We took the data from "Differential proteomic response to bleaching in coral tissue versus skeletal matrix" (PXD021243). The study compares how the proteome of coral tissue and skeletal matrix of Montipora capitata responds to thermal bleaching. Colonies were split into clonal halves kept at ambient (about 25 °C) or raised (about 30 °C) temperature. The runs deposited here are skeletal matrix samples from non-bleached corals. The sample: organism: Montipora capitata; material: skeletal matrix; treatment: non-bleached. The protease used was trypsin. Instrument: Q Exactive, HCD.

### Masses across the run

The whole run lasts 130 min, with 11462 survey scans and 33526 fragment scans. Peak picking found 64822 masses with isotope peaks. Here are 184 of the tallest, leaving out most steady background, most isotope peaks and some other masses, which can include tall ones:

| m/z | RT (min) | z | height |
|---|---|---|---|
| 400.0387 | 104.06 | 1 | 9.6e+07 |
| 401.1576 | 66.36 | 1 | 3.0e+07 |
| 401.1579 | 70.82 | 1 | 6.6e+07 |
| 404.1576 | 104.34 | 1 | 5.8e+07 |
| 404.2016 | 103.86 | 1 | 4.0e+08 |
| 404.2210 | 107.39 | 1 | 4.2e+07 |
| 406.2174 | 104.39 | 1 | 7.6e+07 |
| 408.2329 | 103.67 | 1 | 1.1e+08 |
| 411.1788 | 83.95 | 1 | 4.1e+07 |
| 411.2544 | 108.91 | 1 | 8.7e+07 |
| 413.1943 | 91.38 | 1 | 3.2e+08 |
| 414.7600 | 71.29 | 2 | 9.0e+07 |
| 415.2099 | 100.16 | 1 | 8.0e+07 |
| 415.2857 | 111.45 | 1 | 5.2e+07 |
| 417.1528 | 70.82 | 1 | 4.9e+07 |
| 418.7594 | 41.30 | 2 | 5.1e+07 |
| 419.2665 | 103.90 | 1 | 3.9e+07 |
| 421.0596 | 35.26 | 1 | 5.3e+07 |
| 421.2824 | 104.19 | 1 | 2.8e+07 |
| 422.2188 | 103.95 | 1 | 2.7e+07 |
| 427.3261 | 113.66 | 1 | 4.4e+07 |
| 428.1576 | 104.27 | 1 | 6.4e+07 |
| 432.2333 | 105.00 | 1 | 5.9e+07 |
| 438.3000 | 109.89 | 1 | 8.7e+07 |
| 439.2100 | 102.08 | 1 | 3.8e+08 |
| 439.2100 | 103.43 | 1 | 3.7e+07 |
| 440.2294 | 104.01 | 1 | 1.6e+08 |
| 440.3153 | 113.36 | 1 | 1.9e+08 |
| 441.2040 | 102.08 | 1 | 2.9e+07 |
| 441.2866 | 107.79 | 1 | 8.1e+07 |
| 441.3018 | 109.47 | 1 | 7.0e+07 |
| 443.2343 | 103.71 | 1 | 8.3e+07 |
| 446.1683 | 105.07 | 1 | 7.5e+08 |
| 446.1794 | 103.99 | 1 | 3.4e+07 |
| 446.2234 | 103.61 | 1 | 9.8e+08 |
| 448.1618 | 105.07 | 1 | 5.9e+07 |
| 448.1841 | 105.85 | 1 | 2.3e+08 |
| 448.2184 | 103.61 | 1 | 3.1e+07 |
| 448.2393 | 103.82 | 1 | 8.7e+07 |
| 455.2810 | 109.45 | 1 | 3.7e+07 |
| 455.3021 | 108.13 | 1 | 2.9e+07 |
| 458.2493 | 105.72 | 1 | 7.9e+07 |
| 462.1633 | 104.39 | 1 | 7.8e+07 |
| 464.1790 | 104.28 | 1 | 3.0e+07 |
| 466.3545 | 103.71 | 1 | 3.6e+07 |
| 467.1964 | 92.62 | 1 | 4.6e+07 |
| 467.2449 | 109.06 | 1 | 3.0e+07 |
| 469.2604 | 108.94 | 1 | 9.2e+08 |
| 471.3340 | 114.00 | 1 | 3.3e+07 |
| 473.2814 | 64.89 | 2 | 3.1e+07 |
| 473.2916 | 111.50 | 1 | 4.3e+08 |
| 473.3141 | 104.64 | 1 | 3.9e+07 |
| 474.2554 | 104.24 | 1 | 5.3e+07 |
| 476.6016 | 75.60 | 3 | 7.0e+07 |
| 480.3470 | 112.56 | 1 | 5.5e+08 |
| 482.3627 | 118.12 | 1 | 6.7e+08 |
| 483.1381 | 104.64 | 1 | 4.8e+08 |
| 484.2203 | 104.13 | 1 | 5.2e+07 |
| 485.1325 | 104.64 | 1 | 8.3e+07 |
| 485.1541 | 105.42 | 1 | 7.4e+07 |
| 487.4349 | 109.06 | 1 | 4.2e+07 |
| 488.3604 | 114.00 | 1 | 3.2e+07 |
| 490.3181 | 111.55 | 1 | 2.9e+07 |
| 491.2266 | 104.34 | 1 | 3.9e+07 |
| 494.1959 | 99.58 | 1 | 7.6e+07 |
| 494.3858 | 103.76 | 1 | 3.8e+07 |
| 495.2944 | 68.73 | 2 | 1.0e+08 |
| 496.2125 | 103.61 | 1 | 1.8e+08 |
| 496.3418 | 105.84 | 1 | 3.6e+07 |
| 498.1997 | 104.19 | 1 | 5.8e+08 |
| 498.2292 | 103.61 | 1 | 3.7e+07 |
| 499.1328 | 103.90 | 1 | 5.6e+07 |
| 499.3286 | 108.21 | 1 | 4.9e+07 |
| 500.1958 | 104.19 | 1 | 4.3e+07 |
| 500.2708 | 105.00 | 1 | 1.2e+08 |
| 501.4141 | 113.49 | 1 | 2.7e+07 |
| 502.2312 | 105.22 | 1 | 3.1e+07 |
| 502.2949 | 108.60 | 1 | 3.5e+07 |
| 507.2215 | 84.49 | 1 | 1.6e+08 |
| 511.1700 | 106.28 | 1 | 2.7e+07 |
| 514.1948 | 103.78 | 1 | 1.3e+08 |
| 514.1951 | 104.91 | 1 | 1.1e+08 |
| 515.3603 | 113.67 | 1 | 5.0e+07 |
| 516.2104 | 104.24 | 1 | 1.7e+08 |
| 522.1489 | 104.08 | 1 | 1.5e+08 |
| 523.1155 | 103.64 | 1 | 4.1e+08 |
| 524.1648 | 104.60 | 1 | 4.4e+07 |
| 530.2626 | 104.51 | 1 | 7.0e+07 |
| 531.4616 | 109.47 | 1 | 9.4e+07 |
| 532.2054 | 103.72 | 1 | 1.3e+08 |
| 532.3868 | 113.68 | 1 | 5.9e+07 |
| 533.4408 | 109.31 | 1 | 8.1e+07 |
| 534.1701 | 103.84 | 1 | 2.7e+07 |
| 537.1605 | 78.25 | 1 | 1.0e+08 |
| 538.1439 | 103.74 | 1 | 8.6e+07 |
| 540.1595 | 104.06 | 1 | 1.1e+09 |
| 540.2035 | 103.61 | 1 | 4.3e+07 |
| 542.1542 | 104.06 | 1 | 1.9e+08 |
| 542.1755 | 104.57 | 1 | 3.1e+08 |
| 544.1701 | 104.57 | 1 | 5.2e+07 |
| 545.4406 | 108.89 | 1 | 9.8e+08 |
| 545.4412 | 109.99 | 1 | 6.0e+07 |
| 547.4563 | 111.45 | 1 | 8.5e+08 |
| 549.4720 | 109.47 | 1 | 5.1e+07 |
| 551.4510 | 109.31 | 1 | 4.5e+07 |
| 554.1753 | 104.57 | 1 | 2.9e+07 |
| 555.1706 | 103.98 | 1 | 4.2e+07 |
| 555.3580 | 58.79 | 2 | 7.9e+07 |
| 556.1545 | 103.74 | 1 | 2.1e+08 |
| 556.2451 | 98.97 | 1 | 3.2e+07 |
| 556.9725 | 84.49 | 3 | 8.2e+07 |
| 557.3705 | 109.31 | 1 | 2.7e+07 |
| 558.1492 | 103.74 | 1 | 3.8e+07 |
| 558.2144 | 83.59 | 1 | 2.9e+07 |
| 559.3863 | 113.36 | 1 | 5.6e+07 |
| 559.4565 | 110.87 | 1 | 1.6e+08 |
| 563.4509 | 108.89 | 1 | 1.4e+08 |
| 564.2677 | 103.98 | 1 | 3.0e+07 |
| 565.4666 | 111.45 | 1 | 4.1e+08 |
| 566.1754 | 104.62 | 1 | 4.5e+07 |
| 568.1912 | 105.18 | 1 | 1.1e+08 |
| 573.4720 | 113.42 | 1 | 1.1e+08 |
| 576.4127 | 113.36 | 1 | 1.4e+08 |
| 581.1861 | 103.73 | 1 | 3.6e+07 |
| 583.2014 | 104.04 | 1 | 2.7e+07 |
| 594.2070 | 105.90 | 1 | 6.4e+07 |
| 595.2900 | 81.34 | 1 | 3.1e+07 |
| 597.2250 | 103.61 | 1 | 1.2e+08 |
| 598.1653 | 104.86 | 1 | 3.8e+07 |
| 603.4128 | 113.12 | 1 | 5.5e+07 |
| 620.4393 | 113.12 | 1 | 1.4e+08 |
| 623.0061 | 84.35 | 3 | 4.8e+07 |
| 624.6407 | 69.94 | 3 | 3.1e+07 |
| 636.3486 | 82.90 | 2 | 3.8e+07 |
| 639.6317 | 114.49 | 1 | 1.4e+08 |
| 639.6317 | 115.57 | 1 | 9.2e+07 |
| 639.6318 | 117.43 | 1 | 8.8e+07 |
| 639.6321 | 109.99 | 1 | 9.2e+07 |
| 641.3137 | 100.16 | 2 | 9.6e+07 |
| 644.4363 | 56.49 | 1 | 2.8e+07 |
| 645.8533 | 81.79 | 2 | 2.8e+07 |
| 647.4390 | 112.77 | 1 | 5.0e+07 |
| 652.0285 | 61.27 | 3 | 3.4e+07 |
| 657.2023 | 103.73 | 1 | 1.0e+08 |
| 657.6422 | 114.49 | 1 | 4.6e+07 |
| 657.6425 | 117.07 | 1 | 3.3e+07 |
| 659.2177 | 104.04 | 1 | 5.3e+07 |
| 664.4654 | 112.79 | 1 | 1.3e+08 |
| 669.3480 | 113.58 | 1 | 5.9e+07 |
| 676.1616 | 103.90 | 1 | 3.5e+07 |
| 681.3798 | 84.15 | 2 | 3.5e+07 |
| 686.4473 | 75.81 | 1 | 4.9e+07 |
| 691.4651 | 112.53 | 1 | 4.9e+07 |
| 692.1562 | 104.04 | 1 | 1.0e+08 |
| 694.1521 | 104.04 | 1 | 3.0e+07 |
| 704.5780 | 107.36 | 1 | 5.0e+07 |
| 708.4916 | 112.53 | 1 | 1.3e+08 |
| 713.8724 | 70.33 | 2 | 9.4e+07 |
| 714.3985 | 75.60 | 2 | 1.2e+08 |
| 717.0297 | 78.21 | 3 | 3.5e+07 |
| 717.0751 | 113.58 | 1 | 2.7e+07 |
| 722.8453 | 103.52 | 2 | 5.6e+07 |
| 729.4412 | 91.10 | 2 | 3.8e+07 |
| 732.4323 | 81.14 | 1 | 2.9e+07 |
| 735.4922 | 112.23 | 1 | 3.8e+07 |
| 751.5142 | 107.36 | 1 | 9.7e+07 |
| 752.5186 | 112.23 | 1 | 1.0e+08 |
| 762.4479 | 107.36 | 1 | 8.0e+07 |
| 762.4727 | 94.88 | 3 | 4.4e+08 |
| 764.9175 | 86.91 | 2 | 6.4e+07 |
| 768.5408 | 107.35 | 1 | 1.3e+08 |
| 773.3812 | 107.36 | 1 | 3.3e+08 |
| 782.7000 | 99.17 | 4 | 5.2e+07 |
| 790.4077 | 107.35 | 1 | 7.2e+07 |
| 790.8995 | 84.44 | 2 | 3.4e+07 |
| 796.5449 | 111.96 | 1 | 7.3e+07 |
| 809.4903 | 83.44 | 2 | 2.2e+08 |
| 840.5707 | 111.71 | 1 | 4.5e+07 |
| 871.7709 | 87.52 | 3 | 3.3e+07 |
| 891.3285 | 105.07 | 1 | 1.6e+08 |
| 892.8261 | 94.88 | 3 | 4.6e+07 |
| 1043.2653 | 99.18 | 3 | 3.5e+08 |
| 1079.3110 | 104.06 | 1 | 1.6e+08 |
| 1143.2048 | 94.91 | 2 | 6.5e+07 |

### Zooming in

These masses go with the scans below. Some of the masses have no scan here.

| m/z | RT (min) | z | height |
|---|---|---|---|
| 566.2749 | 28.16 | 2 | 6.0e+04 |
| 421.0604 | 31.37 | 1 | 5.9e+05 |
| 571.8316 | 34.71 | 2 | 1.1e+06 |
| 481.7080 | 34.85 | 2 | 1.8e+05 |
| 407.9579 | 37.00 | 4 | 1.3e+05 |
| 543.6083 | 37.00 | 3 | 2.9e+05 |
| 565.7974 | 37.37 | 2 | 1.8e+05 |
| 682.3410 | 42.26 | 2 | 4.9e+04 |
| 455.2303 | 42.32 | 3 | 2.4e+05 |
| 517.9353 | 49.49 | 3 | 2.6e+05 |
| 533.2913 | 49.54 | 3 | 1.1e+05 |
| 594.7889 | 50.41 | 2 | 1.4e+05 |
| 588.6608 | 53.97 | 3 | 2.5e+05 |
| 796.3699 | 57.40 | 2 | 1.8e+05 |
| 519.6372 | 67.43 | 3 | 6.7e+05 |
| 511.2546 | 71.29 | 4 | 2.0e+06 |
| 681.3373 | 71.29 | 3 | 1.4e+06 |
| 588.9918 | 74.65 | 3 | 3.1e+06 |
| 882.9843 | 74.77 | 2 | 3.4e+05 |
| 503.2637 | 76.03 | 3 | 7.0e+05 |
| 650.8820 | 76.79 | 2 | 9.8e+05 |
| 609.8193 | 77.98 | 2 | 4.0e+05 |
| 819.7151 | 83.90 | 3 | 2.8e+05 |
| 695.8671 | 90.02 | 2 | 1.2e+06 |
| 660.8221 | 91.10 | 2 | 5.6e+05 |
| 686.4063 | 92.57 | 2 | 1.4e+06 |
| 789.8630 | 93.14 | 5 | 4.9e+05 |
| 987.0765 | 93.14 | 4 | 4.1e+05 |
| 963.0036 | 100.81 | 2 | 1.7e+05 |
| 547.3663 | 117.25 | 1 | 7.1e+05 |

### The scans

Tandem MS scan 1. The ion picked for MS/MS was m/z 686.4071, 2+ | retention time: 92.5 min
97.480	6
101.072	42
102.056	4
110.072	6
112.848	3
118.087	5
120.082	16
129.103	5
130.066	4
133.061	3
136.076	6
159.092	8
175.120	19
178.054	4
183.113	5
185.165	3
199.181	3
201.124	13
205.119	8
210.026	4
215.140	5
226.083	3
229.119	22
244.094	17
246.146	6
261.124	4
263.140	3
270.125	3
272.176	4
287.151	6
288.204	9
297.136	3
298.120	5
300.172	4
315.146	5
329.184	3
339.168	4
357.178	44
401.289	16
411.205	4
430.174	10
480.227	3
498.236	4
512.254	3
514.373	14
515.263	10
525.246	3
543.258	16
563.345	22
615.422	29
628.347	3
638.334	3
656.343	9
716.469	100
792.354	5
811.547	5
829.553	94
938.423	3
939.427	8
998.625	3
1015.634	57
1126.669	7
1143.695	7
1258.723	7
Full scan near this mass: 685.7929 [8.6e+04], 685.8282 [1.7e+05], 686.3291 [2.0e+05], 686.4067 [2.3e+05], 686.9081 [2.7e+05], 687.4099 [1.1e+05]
Best hit: IDQWLTTILLR [confident, 99%]
Fragment matches: [(101.072, "imm(Q)"), (159.092, "imm(W)"), (175.120, "y1"), (201.124, "a2"), (215.140, "internal LT"), (229.119, "b2"), (244.094, "internal DQ"), (272.176, "internal WL-CO"), (287.151, "internal QW-CO"), (288.204, "y2"), (300.172, "internal WL"), (315.146, "internal QW"), (329.184, "a3"), (339.168, "b3-H2O"), (357.178, "b3"), (401.289, "y3"), (430.174, "internal DQW"), (514.373, "y4"), (515.263, "a4"), (525.246, "b4-H2O"), (543.258, "b4"), (563.345, "y9-H2O++"), (615.422, "y5"), (628.347, "a5"), (638.334, "b5-H2O"), (656.343, "b5"), (716.469, "y6"), (811.547, "y7-H2O"), (829.553, "y7"), (1015.634, "y8"), (1126.669, "y9-NH3"), (1143.695, "y9"), (1258.723, "y10")]

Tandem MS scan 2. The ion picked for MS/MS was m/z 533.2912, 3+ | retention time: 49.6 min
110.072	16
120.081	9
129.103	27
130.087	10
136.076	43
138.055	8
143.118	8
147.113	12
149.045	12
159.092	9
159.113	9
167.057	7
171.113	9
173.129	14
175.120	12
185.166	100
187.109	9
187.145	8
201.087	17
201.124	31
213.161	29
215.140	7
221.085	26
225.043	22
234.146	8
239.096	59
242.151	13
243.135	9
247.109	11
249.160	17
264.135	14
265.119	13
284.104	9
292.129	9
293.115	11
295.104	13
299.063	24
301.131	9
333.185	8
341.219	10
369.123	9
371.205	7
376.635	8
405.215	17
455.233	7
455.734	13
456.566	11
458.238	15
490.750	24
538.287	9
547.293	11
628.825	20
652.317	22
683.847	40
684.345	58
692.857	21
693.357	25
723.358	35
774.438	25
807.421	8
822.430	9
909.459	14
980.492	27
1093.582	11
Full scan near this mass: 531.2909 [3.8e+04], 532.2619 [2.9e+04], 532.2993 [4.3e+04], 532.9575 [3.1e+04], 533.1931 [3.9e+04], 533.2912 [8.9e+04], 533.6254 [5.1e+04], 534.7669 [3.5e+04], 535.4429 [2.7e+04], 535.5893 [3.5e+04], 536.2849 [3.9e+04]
Best hit: VIQYLASVAGHSHSK at M+1 [confident, 99%]
Fragment matches: [(110.072, "imm(H)"), (129.103, "y1-H2O"), (130.087, "y1-NH3"), (136.076, "imm(Y)"), (143.118, "internal VA-CO"), (147.113, "y1"), (159.113, "internal SV-CO"), (171.113, "internal VA"), (185.166, "a2"), (187.109, "internal SV"), (213.161, "b2"), (234.146, "y2"), (242.151, "internal IQ"), (264.135, "internal QY-CO"), (292.129, "internal QY"), (341.219, "b3"), (371.205, "y3"), (405.215, "internal IQY"), (455.233, "y9++"), (455.734, "y9++ iso1"), (458.238, "y4"), (490.750, "y10++"), (538.287, "y11-H2O++"), (547.293, "y11++"), (628.825, "y12++"), (652.317, "y6"), (683.847, "y13-H2O++"), (684.345, "y13-NH3++"), (692.857, "y13++"), (693.357, "y13++ iso1"), (723.358, "y7"), (822.430, "y8"), (909.459, "y9"), (980.492, "y10"), (1093.582, "y11")]

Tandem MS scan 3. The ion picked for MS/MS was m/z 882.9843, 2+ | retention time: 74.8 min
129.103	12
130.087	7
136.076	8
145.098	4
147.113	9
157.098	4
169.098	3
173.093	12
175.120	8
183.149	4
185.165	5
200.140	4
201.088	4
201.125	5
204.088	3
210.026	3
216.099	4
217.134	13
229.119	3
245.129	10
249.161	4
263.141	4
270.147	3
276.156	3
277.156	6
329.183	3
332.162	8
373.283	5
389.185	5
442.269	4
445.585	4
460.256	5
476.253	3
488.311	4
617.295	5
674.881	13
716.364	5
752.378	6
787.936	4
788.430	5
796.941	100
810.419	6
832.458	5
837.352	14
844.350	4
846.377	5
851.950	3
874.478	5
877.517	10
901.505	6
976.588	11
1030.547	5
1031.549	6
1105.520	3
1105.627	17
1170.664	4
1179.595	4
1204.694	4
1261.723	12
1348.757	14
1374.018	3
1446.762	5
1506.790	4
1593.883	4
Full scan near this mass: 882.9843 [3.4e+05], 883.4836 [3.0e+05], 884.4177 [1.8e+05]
Best hit: TAPFSGVEVFNKDLLK [confident, 99%]
Fragment matches: [(129.103, "y1-H2O"), (130.087, "y1-NH3"), (145.098, "a2"), (147.113, "y1"), (157.098, "internal GV"), (169.098, "internal AP"), (173.093, "b2"), (201.125, "internal VE-CO"), (217.134, "internal PF-CO"), (229.119, "internal VE"), (245.129, "internal PF"), (270.147, "b3"), (332.162, "internal PFS"), (373.283, "y3"), (389.185, "internal PFSG"), (488.311, "y4"), (617.295, "internal PFSGVE"), (674.881, "y12++"), (787.936, "y14-H2O++"), (788.430, "y14-NH3++"), (796.941, "y14++"), (832.458, "y15++"), (874.478, "precursor-NH3++"), (877.517, "y7"), (976.588, "y8"), (1105.627, "y9"), (1204.694, "y10"), (1261.723, "y11"), (1348.757, "y12")]

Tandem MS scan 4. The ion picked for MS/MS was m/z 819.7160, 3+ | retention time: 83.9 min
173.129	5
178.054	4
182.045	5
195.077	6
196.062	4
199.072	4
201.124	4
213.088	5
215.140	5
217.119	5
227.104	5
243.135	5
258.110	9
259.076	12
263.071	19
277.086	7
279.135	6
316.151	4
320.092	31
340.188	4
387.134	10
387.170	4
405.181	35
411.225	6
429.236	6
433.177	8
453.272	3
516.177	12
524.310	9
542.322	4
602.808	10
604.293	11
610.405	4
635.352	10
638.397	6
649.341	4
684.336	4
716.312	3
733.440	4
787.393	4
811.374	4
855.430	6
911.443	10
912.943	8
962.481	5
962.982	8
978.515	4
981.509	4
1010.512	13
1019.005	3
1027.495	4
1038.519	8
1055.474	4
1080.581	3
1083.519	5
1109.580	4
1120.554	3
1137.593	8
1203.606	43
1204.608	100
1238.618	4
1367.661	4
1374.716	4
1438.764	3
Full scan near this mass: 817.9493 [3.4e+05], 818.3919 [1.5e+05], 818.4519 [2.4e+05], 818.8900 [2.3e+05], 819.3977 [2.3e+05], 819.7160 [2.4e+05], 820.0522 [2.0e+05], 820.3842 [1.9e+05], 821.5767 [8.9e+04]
Best hit: EM(+15.99)QEVDTQLEEVVFDHLHATA [confident, 99%]
Fragment matches: [(213.088, "b2-CH4SO"), (259.076, "b2-H2O"), (277.086, "b2"), (387.134, "b3-H2O"), (516.177, "b4-H2O"), (649.341, "y6"), (684.336, "y12++"), (855.430, "y15++"), (911.443, "y8"), (912.943, "y16++"), (962.481, "y17++"), (962.982, "y17++ iso1"), (1010.512, "y9"), (1109.580, "y10"), (1238.618, "y11"), (1367.661, "y12")]

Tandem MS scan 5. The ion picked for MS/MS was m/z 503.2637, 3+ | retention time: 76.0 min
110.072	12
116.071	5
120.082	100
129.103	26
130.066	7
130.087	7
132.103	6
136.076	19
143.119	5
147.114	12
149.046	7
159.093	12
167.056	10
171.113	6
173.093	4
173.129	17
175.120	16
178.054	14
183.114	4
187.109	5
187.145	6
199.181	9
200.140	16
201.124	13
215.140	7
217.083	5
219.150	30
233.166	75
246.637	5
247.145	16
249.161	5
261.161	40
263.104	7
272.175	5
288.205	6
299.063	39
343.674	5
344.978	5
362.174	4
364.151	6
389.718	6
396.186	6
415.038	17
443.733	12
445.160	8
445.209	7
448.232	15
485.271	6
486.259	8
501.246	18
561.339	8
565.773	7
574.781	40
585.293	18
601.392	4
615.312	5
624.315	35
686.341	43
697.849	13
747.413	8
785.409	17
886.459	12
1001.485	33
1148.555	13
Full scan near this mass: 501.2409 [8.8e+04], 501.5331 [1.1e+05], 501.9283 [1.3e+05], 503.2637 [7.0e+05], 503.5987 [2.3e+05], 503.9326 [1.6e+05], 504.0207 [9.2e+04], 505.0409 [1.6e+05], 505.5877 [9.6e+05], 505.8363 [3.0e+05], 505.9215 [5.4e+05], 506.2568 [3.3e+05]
Best hit: LFVFDTVTHSWR [confident, 99%]
Fragment matches: [(110.072, "imm(H)"), (120.082, "imm(F)"), (159.093, "imm(W)"), (173.129, "internal TV-CO"), (175.120, "y1"), (183.114, "internal TV-H2O"), (201.124, "internal TV"), (217.083, "internal DT"), (219.150, "internal FV-CO"), (233.166, "a2"), (247.145, "internal FV"), (261.161, "b2"), (263.104, "internal FD"), (343.674, "y5++"), (362.174, "internal VFD"), (364.151, "internal FDT"), (443.733, "y7++"), (448.232, "y3"), (501.246, "y8++"), (565.773, "y9-H2O++"), (574.781, "y9++"), (585.293, "y4"), (615.312, "y10-H2O++"), (624.315, "y10++"), (686.341, "y5"), (697.849, "y11++"), (785.409, "y6"), (886.459, "y7"), (1001.485, "y8"), (1148.555, "y9")]

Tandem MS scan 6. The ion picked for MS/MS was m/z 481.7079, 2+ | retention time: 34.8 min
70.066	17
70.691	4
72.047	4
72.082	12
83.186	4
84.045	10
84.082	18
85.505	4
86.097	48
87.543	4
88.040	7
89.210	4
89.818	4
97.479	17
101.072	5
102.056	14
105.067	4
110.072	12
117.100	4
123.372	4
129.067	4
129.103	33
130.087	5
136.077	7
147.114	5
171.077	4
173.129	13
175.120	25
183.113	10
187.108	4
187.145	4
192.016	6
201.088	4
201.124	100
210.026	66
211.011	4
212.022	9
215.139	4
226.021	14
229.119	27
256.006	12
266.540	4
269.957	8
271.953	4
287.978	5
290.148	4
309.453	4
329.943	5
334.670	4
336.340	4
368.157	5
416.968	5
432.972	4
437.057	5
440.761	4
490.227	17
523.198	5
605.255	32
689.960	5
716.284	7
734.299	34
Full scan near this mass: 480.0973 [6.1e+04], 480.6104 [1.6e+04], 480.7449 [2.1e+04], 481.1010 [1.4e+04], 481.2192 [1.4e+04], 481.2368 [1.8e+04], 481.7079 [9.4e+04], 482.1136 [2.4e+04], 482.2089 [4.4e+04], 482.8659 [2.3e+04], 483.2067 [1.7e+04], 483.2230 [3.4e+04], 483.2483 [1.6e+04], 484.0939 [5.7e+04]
Best hit: DLEDAEDR [confident, 99%]
Fragment matches: [(84.045, "imm(E-H2O)"), (86.097, "imm(L/I)"), (88.040, "a1"), (102.056, "imm(E)"), (175.120, "y1"), (201.088, "internal AE"), (201.124, "a2"), (229.119, "b2"), (290.148, "y2"), (490.227, "y4"), (605.255, "y5"), (716.284, "y6-H2O"), (734.299, "y6")]

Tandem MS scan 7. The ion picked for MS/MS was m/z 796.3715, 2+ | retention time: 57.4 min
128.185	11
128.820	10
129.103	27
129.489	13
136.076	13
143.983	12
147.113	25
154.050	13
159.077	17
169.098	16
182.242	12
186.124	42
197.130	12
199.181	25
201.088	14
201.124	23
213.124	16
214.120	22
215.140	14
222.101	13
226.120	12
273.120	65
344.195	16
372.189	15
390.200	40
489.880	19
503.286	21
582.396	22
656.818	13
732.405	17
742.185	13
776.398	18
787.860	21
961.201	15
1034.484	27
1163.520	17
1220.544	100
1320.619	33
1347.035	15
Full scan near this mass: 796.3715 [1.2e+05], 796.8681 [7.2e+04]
Best hit: SANVGEEESWINEK [confident, 99%]
Fragment matches: [(129.103, "y1-H2O"), (147.113, "y1"), (159.077, "b2"), (186.124, "internal NV-CO"), (214.120, "internal NV"), (273.120, "b3"), (344.195, "a4"), (372.189, "b4"), (390.200, "y3"), (503.286, "y4"), (776.398, "y6"), (787.860, "precursor-NH3++"), (1034.484, "y8"), (1163.520, "y9"), (1220.544, "y10")]

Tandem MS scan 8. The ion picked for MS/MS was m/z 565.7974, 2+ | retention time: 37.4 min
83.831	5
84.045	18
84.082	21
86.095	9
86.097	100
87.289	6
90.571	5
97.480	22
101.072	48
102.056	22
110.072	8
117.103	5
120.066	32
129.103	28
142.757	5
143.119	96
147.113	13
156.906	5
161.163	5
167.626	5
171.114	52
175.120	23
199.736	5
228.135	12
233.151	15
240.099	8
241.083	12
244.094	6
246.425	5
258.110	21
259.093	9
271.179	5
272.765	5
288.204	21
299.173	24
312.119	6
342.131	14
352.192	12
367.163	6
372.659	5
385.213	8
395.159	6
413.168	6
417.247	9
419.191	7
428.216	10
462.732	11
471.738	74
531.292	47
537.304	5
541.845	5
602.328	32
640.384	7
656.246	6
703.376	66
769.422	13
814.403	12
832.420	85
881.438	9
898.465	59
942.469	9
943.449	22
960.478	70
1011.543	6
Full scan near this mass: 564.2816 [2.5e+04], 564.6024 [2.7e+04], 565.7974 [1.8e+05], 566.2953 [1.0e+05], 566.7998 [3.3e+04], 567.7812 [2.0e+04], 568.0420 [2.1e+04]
Best hit: AVQETANELR [confident, 99%]
Fragment matches: [(84.045, "imm(E-H2O)"), (86.097, "imm(L/I)"), (101.072, "imm(Q)"), (102.056, "imm(E)"), (143.119, "a2"), (171.114, "b2"), (175.120, "y1"), (228.135, "internal VQ"), (240.099, "internal QE-H2O"), (244.094, "internal NE"), (258.110, "internal QE"), (271.179, "a3"), (288.204, "y2"), (299.173, "b3"), (352.192, "y6++"), (417.247, "y3"), (428.216, "b4"), (471.738, "y8-H2O++"), (531.292, "y4"), (602.328, "y5"), (703.376, "y6"), (814.403, "y7-H2O"), (832.420, "y7"), (942.469, "y8-H2O"), (943.449, "y8-NH3"), (960.478, "y8")]

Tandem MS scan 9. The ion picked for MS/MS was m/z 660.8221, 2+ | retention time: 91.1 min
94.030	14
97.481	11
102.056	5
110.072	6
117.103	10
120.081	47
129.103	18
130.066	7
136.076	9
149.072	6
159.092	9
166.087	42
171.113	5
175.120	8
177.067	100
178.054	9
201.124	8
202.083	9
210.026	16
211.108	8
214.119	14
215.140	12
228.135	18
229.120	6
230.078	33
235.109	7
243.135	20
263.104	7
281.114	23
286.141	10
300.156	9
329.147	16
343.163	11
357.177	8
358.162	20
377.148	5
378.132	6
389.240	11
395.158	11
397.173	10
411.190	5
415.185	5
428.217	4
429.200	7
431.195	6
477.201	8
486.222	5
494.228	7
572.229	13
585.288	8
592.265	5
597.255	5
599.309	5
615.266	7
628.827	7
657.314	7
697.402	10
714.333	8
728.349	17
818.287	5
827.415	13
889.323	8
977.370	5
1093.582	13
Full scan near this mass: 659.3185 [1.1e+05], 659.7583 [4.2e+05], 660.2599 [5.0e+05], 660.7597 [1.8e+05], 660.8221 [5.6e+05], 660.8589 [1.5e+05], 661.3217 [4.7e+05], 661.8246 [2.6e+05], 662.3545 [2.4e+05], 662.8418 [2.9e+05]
Best hit: LEDLADAVVNDF [confident, 98%]
Fragment matches: [(102.056, "imm(E)"), (120.081, "imm(F)"), (166.087, "y1"), (215.140, "a2"), (243.135, "b2"), (263.104, "y2-H2O"), (281.114, "y2"), (286.141, "internal DAV"), (300.156, "internal DLA"), (329.147, "internal VND"), (357.177, "internal ADAV"), (358.162, "b3"), (377.148, "y3-H2O"), (378.132, "y3-NH3"), (395.158, "y3"), (415.185, "internal DLAD"), (428.217, "internal VVND"), (429.200, "internal EDLA"), (477.201, "y4-NH3"), (494.228, "y4"), (657.314, "b6"), (728.349, "b7"), (827.415, "b8")]

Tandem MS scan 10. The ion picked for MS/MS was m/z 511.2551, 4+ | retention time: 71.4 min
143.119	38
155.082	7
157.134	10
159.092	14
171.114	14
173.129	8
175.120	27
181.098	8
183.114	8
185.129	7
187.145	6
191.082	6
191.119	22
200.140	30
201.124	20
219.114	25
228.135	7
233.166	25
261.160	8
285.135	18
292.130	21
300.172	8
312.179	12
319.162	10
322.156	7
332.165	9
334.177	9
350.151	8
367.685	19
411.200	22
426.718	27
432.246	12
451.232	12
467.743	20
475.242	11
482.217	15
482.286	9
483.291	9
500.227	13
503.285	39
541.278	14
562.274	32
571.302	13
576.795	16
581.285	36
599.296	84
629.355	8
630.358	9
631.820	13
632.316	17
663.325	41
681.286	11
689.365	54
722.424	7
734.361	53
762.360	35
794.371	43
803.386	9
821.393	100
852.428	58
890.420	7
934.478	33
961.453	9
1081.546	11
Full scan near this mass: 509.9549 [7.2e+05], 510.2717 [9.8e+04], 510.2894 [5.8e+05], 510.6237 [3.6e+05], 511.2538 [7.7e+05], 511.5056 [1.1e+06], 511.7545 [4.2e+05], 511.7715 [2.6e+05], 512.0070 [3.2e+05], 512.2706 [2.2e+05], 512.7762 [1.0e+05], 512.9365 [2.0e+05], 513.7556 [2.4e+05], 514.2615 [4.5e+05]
Best hit: FHGGTVYQAFLSATSYHR [confident, 99%]
Fragment matches: [(173.129, "internal TV-CO"), (175.120, "y1"), (183.114, "internal TV-H2O"), (191.119, "internal AF-CO"), (201.124, "internal TV"), (219.114, "internal AF"), (233.166, "internal FL-CO"), (261.160, "internal FL"), (285.135, "b2"), (292.130, "internal YQ"), (312.179, "y2"), (332.165, "y5++"), (367.685, "y6++"), (411.200, "y7++"), (467.743, "y8++"), (475.242, "y3"), (482.217, "b5-H2O"), (500.227, "b5"), (541.278, "y9++"), (562.274, "y4"), (571.302, "a6"), (576.795, "y10++"), (581.285, "b6-H2O"), (599.296, "b6"), (631.820, "y11-H2O++"), (632.316, "y17+++"), (663.325, "y5"), (734.361, "y6"), (762.360, "b7"), (803.386, "y7-H2O"), (821.393, "y7"), (890.420, "b8"), (934.478, "y8"), (961.453, "b9"), (1081.546, "y9")]

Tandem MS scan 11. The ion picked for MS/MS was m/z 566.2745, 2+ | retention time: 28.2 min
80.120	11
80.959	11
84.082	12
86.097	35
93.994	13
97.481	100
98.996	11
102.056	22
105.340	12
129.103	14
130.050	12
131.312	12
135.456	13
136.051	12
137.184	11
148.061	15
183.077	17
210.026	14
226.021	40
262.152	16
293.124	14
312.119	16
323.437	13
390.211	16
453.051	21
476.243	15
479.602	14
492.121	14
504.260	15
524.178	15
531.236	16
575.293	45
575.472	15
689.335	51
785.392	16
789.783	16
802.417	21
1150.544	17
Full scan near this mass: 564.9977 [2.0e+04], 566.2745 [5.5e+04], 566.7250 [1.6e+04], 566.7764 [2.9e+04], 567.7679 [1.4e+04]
Best hit: EAELNANQSR [confident, 99%]
Fragment matches: [(86.097, "imm(L/I)"), (102.056, "a1"), (183.077, "b2-H2O"), (262.152, "y2"), (312.119, "b3-H2O"), (390.211, "y3"), (504.260, "y4"), (575.293, "y5"), (689.335, "y6"), (785.392, "y7-NH3"), (802.417, "y7")]

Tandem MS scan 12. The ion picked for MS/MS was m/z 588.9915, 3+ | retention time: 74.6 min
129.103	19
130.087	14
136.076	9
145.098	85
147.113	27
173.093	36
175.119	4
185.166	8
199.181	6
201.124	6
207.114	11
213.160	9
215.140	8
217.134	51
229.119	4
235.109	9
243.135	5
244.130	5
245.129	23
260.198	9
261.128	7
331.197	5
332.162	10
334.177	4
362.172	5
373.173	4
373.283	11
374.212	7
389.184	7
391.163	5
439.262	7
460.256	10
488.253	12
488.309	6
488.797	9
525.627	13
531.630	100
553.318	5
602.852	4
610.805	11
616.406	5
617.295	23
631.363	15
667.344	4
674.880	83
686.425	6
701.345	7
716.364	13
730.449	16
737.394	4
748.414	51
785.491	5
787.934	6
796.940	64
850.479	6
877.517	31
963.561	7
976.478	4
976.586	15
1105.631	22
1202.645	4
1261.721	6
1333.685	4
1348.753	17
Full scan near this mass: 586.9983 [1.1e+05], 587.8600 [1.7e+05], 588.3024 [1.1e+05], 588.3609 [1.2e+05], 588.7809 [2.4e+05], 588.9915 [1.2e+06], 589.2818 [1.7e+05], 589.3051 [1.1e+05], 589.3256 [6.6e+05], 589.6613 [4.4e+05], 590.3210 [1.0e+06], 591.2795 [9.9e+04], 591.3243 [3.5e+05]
Same neutral mass as scan 3, in a different charge state and at about the same time. Recurring here: that scan's y4, y7, y8, y9, y11, y12, y12++ and y14++.
Best hit: TAPFSGVEVFNKDLLK [confident, 99%]
Fragment matches: [(129.103, "y1-H2O"), (130.087, "y1-NH3"), (145.098, "a2"), (147.113, "y1"), (173.093, "b2"), (201.124, "internal VE-CO"), (207.114, "internal FS-CO"), (217.134, "internal PF-CO"), (229.119, "internal VE"), (235.109, "internal FS"), (244.130, "internal KD"), (245.129, "internal PF"), (260.198, "y2"), (332.162, "internal PFS"), (373.173, "internal SGVE"), (373.283, "y3"), (389.184, "internal PFSG"), (439.262, "y7++"), (488.253, "internal PFSGV"), (488.309, "y4"), (488.797, "y8++"), (531.630, "y14+++"), (553.318, "y9++"), (602.852, "y10++"), (616.406, "y5"), (617.295, "internal PFSGVE"), (631.363, "y11++"), (674.880, "y12++"), (730.449, "y6"), (748.414, "y13++"), (787.934, "y14-H2O++"), (796.940, "y14++"), (877.517, "y7"), (976.586, "y8"), (1105.631, "y9"), (1261.721, "y11"), (1348.753, "y12")]

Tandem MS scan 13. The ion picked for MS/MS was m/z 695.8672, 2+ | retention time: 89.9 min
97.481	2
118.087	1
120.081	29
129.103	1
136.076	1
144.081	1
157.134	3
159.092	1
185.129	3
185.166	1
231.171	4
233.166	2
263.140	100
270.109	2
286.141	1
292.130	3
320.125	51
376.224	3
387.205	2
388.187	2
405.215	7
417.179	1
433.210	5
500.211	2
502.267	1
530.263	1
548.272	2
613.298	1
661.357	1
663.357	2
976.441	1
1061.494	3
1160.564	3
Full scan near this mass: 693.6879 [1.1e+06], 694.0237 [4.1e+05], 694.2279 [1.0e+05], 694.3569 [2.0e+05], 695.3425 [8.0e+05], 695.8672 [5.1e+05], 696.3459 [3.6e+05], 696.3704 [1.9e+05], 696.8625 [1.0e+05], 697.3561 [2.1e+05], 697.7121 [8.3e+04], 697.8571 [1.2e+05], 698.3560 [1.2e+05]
Best hit: AITDFIDGGGNVLV [probable, 90%]
Fragment matches: [(118.087, "y1"), (120.081, "imm(F)"), (157.134, "a2"), (185.129, "b2"), (231.171, "y2"), (286.141, "internal IDG"), (433.210, "internal FIDG"), (530.263, "b5-H2O"), (548.272, "b5"), (661.357, "b6"), (1061.494, "b11"), (1160.564, "b12")]

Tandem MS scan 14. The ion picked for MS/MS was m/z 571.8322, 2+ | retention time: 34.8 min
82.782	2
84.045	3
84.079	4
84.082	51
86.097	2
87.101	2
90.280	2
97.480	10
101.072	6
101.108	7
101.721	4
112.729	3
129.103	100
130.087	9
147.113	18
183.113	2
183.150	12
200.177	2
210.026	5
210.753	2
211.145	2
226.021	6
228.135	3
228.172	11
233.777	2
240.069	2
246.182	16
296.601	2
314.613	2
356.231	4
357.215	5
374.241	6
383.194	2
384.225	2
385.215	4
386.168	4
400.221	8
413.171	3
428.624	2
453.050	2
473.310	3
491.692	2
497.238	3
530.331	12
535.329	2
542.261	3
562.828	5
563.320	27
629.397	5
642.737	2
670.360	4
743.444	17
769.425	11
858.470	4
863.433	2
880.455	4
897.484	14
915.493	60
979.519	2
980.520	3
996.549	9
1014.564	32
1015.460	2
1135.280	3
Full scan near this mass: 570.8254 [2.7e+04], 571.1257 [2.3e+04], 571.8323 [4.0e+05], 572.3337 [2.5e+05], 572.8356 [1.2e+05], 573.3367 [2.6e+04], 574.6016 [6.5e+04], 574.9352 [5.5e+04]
Best hit: KVGDNVGVQVK [confident, 99%]
Fragment matches: [(84.045, "imm(Q-NH3)"), (84.082, "imm(K-NH3)"), (101.072, "imm(Q)"), (101.108, "a1"), (129.103, "y1-H2O"), (130.087, "y1-NH3"), (147.113, "y1"), (200.177, "a2"), (211.145, "b2-NH3"), (228.135, "internal VQ"), (228.172, "b2"), (246.182, "y2"), (356.231, "y3-H2O"), (357.215, "y3-NH3"), (374.241, "y3"), (383.194, "b4-NH3"), (384.225, "internal VGVQ"), (385.215, "b8++"), (386.168, "internal VGDN"), (400.221, "b4"), (473.310, "y4"), (497.238, "b5-NH3"), (530.331, "y5"), (562.828, "precursor-H2O++"), (563.320, "precursor-NH3++"), (629.397, "y6"), (670.360, "b7"), (743.444, "y7"), (769.425, "b8"), (858.470, "y8"), (880.455, "b9-NH3"), (897.484, "b9"), (915.493, "y9"), (979.519, "b10-NH3"), (996.549, "b10"), (1014.564, "y10")]

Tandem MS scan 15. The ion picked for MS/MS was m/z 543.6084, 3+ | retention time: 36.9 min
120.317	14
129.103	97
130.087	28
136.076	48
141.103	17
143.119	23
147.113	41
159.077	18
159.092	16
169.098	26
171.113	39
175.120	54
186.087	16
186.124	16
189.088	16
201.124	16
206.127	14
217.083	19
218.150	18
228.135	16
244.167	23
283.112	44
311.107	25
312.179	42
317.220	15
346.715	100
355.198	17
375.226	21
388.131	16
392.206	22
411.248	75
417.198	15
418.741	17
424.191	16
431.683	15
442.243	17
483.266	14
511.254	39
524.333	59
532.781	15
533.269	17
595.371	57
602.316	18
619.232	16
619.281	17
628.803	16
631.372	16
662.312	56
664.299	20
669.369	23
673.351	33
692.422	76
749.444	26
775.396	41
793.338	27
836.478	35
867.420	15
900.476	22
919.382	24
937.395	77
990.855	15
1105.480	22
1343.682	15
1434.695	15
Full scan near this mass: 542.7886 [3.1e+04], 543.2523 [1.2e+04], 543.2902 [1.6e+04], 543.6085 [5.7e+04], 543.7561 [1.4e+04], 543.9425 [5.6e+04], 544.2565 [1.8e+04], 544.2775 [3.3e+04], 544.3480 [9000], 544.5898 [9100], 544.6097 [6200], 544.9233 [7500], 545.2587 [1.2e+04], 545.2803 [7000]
Best hit: KQEYDESGPAIVHR [confident, 99%]
Fragment matches: [(136.076, "imm(Y)"), (141.103, "internal PA-CO"), (169.098, "internal PA"), (175.120, "y1"), (189.088, "internal ES-CO"), (206.127, "y3++"), (217.083, "internal ES"), (312.179, "y2"), (346.715, "y6++"), (375.226, "y7++"), (411.248, "y3"), (418.741, "y8++"), (431.683, "b7-H2O++"), (483.266, "y9++"), (524.333, "y4"), (595.371, "y5"), (664.299, "b5"), (692.422, "y6"), (749.444, "y7"), (793.338, "b6"), (836.478, "y8"), (919.382, "b8-H2O"), (937.395, "b8"), (1105.480, "b10")]

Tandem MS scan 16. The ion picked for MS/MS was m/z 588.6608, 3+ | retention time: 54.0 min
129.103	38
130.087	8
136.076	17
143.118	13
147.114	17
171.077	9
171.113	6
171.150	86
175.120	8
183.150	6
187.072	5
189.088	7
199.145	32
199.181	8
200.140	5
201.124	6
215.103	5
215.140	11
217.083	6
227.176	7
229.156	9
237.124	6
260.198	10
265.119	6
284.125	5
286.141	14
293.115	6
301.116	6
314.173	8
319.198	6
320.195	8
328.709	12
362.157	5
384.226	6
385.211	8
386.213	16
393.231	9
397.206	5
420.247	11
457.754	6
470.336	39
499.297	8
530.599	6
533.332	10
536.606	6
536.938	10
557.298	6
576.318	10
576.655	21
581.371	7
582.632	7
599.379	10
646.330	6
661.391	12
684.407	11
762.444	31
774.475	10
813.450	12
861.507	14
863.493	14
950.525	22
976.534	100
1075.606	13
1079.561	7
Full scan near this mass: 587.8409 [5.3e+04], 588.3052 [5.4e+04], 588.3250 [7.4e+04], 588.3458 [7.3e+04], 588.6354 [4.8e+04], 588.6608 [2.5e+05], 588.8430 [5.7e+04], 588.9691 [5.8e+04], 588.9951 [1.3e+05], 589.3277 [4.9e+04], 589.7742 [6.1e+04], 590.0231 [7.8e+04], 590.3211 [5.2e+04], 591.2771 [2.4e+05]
Best hit: KKQEAVESTYEPLLK at M+1 [confident, 99%]
Fragment matches: [(129.103, "b2++"), (130.087, "y1-NH3"), (136.076, "imm(Y)"), (147.114, "y1"), (260.198, "y2"), (470.336, "y4"), (581.371, "y5-H2O"), (599.379, "y5"), (684.407, "b6"), (762.444, "y6"), (813.450, "b7"), (863.493, "y7"), (950.525, "y8"), (1079.561, "y9")]

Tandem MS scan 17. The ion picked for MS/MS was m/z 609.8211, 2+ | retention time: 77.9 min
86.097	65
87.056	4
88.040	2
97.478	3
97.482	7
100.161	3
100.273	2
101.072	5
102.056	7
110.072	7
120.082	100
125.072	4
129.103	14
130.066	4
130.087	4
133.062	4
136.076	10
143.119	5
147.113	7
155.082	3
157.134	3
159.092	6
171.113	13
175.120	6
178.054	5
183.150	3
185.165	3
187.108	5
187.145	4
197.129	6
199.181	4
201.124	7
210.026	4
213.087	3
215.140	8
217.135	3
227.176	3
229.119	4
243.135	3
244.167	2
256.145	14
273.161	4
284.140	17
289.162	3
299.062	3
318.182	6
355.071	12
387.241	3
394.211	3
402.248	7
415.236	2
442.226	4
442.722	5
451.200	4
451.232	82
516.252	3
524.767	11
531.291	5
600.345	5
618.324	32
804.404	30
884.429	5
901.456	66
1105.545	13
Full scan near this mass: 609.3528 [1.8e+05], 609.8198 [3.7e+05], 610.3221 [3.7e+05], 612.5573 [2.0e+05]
Best hit: IGFPWSEIRN [confident, 99%]
Fragment matches: [(86.097, "imm(L/I)"), (87.056, "imm(N)"), (102.056, "imm(E)"), (120.082, "imm(F)"), (133.062, "y1"), (143.119, "a2"), (159.092, "imm(W)"), (171.113, "b2"), (215.140, "internal EI-CO"), (243.135, "internal EI"), (256.145, "internal PW-CO"), (284.140, "internal PW"), (289.162, "y2"), (318.182, "b3"), (387.241, "a4"), (402.248, "y3"), (415.236, "b4"), (442.226, "y7-H2O++"), (442.722, "y7-NH3++"), (451.232, "y7++"), (516.252, "y8-NH3++"), (524.767, "y8++"), (531.291, "y4"), (618.324, "y5"), (804.404, "y6"), (884.429, "y7-NH3"), (901.456, "y7"), (1105.545, "y9")]

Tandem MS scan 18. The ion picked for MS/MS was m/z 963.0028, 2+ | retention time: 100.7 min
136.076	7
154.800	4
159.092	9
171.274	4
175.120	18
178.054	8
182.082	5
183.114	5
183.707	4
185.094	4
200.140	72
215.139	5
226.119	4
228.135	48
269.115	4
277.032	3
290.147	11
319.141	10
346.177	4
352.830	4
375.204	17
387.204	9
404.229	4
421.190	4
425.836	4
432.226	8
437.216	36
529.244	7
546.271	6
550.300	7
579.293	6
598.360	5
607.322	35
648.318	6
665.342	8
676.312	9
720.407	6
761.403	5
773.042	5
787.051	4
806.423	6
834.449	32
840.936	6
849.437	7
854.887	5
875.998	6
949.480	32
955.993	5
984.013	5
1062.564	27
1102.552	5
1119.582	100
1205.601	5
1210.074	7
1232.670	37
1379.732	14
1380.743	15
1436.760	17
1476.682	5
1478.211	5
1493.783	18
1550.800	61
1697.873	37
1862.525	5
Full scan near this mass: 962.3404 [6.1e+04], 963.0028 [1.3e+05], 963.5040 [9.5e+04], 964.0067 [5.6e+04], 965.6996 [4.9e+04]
Best hit: NIFGGGFLGLDNIGIFDR [possible, 50%]; or NIFGGGFLGLDNIGLFDR [possible, 50%]
I/L variants: identical fragment masses.
Fragment matches (top candidate): [(175.120, "y1"), (200.140, "a2"), (228.135, "b2"), (290.147, "y2"), (319.141, "internal FGGG"), (375.204, "b3"), (404.229, "a4"), (432.226, "b4"), (437.216, "y3"), (529.244, "b6-NH3"), (546.271, "b6"), (550.300, "y4"), (607.322, "y5"), (676.312, "b7-NH3"), (720.407, "y6"), (806.423, "b8"), (834.449, "y7"), (849.437, "y16++"), (949.480, "y8"), (1062.564, "y9"), (1102.552, "y10-NH3"), (1119.582, "y10"), (1205.601, "b12"), (1232.670, "y11"), (1379.732, "y12"), (1380.743, "y12 iso1"), (1436.760, "y13"), (1493.783, "y14"), (1550.800, "y15"), (1697.873, "y16")]

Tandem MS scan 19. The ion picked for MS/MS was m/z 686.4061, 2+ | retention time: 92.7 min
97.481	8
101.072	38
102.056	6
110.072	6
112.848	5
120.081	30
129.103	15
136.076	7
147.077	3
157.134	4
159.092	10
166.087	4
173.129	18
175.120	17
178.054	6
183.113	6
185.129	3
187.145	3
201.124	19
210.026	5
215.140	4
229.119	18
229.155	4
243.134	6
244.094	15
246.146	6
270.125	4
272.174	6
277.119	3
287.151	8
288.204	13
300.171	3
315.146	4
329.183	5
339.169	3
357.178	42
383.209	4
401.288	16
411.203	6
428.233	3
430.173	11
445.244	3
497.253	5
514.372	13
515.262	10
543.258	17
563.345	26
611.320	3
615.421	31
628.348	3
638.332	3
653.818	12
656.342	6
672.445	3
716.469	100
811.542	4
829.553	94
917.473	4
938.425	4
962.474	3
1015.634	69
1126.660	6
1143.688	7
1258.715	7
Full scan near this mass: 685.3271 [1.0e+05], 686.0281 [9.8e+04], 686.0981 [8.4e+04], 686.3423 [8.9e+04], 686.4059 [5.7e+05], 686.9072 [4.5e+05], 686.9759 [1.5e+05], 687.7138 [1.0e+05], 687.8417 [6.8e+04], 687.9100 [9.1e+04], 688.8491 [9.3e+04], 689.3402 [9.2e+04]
The same precursor as scan 1 and at about the same time. The peaks in common include that scan's y3, y4, y5, y6, y7, y8, y9 and y10.
Best hit: IDQWLTTILLR [confident, 99%]
Fragment matches: [(101.072, "imm(Q)"), (159.092, "imm(W)"), (175.120, "y1"), (187.145, "internal LT-CO"), (201.124, "a2"), (215.140, "internal LT"), (229.119, "b2"), (244.094, "internal DQ"), (272.174, "internal WL-CO"), (287.151, "internal QW-CO"), (288.204, "y2"), (300.171, "internal WL"), (315.146, "internal QW"), (329.183, "a3"), (339.169, "b3-H2O"), (357.178, "b3"), (401.288, "y3"), (428.233, "internal QWL"), (430.173, "internal DQW"), (514.372, "y4"), (515.262, "a4"), (543.258, "b4"), (563.345, "y9-H2O++"), (615.421, "y5"), (628.348, "a5"), (638.332, "b5-H2O"), (656.342, "b5"), (716.469, "y6"), (811.542, "y7-H2O"), (829.553, "y7"), (1015.634, "y8"), (1126.660, "y9-NH3"), (1143.688, "y9"), (1258.715, "y10")]

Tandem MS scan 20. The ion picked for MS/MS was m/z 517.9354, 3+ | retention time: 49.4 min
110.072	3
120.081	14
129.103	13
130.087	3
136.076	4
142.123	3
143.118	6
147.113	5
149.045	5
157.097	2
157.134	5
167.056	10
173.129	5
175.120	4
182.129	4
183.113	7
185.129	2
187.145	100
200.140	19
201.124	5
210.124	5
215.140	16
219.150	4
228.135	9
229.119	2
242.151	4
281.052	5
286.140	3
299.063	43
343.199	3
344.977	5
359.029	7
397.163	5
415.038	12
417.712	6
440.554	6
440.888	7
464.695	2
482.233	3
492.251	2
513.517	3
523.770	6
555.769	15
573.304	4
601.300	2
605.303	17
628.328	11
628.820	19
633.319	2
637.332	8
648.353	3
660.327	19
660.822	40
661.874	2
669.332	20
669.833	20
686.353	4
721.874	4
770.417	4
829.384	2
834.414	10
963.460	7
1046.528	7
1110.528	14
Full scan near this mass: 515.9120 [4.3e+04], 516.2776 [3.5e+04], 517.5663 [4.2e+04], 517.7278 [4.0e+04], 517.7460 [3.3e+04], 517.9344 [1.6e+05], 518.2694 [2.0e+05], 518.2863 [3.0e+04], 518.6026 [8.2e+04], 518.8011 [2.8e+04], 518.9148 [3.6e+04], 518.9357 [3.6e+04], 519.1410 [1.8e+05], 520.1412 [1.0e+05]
Best hit: TIQVFEGERPM(+15.99)TK [confident, 99%]
Fragment matches: [(120.081, "imm(F)"), (129.103, "y1-H2O"), (130.087, "y1-NH3"), (147.113, "y1"), (187.145, "a2"), (200.140, "internal QV-CO"), (215.140, "b2"), (228.135, "internal QV"), (242.151, "internal IQ"), (343.199, "b3"), (417.712, "y7++"), (482.233, "y8++"), (492.251, "y4"), (523.770, "y9-CH4SO++"), (555.769, "y9++"), (573.304, "y10-CH4SO++"), (605.303, "y10++"), (637.332, "y11-CH4SO++"), (648.353, "y5"), (660.327, "y11-H2O++"), (660.822, "y11-NH3++"), (669.332, "y11++"), (669.833, "y11++ iso1"), (770.417, "y7-CH4SO"), (834.414, "y7"), (963.460, "y8"), (1046.528, "y9-CH4SO"), (1110.528, "y9")]

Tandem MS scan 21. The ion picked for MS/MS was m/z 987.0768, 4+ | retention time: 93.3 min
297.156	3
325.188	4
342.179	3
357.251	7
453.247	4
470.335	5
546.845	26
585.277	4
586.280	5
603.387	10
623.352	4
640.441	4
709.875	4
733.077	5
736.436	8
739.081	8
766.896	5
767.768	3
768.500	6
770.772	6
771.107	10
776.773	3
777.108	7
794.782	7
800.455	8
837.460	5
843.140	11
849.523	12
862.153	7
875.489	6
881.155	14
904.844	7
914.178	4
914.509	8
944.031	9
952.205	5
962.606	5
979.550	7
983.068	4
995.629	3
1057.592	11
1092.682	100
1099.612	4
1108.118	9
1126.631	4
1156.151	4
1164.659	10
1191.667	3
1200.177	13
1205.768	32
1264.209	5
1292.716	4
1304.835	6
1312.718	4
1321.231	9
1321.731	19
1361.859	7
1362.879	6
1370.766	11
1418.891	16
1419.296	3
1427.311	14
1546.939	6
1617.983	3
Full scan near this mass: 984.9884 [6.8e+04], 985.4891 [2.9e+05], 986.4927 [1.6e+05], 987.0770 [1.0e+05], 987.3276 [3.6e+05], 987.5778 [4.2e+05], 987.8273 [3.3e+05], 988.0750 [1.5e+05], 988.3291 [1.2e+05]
Best hit: HLQLAVRNDEELNKLLAGVTIAQGGVLPNIQAVLLPK [confident, 99%]
Fragment matches: [(325.188, "internal LPN"), (342.179, "internal QGGV"), (357.251, "y3"), (453.247, "internal PNIQ"), (470.335, "y4"), (546.845, "y10++"), (603.387, "y11++"), (623.352, "internal PNIQAV"), (640.441, "y6"), (709.875, "b12++"), (739.081, "b20+++"), (766.896, "b13++"), (768.500, "y7"), (776.773, "b21+++"), (777.108, "b21+++ iso1"), (800.455, "b22+++"), (843.140, "b23+++"), (862.153, "b24+++"), (881.155, "b25+++"), (914.178, "b26+++"), (914.509, "b26+++ iso1"), (944.031, "b16++"), (979.550, "b17++"), (995.629, "y9"), (1057.592, "b19++"), (1092.682, "y10"), (1099.612, "b20-NH3++"), (1108.118, "b20++"), (1156.151, "b21-NH3++"), (1164.659, "b21++"), (1191.667, "b22-NH3++"), (1200.177, "b22++"), (1205.768, "y11"), (1264.209, "b23++"), (1292.716, "b24++"), (1304.835, "y12"), (1312.718, "b25-NH3++"), (1321.231, "b25++"), (1321.731, "b25++ iso1"), (1361.859, "y13"), (1370.766, "b26++"), (1418.891, "y14"), (1427.311, "b27++"), (1546.939, "y15"), (1617.983, "y16")]

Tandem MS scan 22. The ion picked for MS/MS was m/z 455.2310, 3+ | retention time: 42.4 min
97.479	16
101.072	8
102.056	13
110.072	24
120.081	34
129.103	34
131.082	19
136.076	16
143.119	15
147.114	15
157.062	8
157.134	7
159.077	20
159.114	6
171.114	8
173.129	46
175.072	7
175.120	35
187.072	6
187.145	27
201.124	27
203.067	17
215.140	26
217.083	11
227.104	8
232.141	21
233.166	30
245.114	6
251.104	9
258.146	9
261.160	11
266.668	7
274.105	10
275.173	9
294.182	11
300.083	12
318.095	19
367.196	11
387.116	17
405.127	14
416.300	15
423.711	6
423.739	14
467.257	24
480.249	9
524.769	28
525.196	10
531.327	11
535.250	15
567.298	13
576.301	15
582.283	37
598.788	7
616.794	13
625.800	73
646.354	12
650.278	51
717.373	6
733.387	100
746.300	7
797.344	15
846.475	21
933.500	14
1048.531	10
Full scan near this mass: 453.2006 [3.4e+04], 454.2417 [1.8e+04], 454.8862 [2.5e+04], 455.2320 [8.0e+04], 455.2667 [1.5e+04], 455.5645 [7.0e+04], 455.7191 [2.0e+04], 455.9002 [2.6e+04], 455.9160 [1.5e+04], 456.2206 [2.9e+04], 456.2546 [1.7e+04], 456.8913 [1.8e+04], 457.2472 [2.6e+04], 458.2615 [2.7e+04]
Best hit: LSDDSISDDKIR [confident, 99%]
Fragment matches: [(173.129, "a2"), (175.072, "internal SD-CO"), (175.120, "y1"), (201.124, "b2"), (203.067, "internal SD"), (300.083, "internal SDD-H2O"), (318.095, "internal SDD"), (367.196, "y6++"), (405.127, "internal SDDS"), (416.300, "y3"), (423.739, "y7++"), (467.257, "y8++"), (524.769, "y9++"), (531.327, "y4"), (582.283, "y10++"), (616.794, "y11-H2O++"), (625.800, "y11++"), (646.354, "y5"), (733.387, "y6"), (846.475, "y7"), (933.500, "y8"), (1048.531, "y9")]

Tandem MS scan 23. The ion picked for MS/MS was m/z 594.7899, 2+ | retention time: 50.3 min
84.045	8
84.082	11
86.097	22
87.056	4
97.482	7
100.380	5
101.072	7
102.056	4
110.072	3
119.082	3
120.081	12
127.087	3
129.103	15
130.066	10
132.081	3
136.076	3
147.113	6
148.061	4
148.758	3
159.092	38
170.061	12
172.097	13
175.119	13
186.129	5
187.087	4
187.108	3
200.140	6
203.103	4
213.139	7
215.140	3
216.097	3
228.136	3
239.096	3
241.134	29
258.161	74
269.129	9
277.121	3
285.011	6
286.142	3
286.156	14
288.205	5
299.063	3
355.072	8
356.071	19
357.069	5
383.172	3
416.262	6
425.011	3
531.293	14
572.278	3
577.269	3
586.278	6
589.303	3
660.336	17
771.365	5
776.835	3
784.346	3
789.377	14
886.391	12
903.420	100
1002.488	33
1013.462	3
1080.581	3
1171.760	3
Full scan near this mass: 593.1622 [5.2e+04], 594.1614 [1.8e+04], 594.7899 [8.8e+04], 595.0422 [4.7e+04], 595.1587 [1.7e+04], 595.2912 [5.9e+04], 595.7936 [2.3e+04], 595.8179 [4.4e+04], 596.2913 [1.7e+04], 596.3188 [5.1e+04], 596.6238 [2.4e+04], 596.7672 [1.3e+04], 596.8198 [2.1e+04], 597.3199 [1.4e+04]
Best hit: WVNEEDQLR [confident, 99%]
Fragment matches: [(84.045, "imm(E-H2O)"), (86.097, "imm(L/I)"), (87.056, "imm(N)"), (101.072, "imm(Q)"), (102.056, "imm(E)"), (159.092, "imm(W)"), (175.119, "y1"), (258.161, "a2"), (286.156, "b2"), (288.205, "y2"), (383.172, "b3-NH3"), (416.262, "y3"), (531.293, "y4"), (586.278, "precursor-NH3++"), (660.336, "y5"), (771.365, "y6-H2O"), (789.377, "y6"), (886.391, "y7-NH3"), (903.420, "y7"), (1002.488, "y8")]

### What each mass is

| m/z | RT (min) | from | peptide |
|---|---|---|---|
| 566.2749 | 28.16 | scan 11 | EAELNANQSR |
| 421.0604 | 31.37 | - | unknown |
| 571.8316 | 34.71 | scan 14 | KVGDNVGVQVK |
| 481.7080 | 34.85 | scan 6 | DLEDAEDR |
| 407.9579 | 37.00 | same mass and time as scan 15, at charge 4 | KQEYDESGPAIVHR |
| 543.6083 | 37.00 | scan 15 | KQEYDESGPAIVHR |
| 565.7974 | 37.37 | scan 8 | AVQETANELR |
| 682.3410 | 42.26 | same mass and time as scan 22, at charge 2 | LSDDSISDDKIR |
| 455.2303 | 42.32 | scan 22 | LSDDSISDDKIR |
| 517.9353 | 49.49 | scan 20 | TIQVFEGERPM(+15.99)TK |
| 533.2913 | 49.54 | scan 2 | VIQYLASVAGHSHSK at M+1 |
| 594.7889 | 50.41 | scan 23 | WVNEEDQLR |
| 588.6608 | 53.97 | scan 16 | KKQEAVESTYEPLLK at M+1 |
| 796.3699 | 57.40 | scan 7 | SANVGEEESWINEK |
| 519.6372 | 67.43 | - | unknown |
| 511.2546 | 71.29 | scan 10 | FHGGTVYQAFLSATSYHR |
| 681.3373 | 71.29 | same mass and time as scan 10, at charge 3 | FHGGTVYQAFLSATSYHR |
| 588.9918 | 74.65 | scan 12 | TAPFSGVEVFNKDLLK |
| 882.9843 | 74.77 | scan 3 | TAPFSGVEVFNKDLLK |
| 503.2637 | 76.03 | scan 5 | LFVFDTVTHSWR |
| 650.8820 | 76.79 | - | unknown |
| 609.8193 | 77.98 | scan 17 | IGFPWSEIRN |
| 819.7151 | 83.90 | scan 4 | EM(+15.99)QEVDTQLEEVVFDHLHATA |
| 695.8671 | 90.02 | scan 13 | AITDFIDGGGNVLV |
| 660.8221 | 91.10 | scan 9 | LEDLADAVVNDF |
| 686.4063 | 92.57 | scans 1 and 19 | IDQWLTTILLR |
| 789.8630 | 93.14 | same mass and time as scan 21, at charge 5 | HLQLAVRNDEELNKLLAGVTIAQGGVLPNIQAVLLPK |
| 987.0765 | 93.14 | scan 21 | HLQLAVRNDEELNKLLAGVTIAQGGVLPNIQAVLLPK |
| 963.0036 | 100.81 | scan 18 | NIFGGGFLGLDNIGIFDR (I or L uncertain) |
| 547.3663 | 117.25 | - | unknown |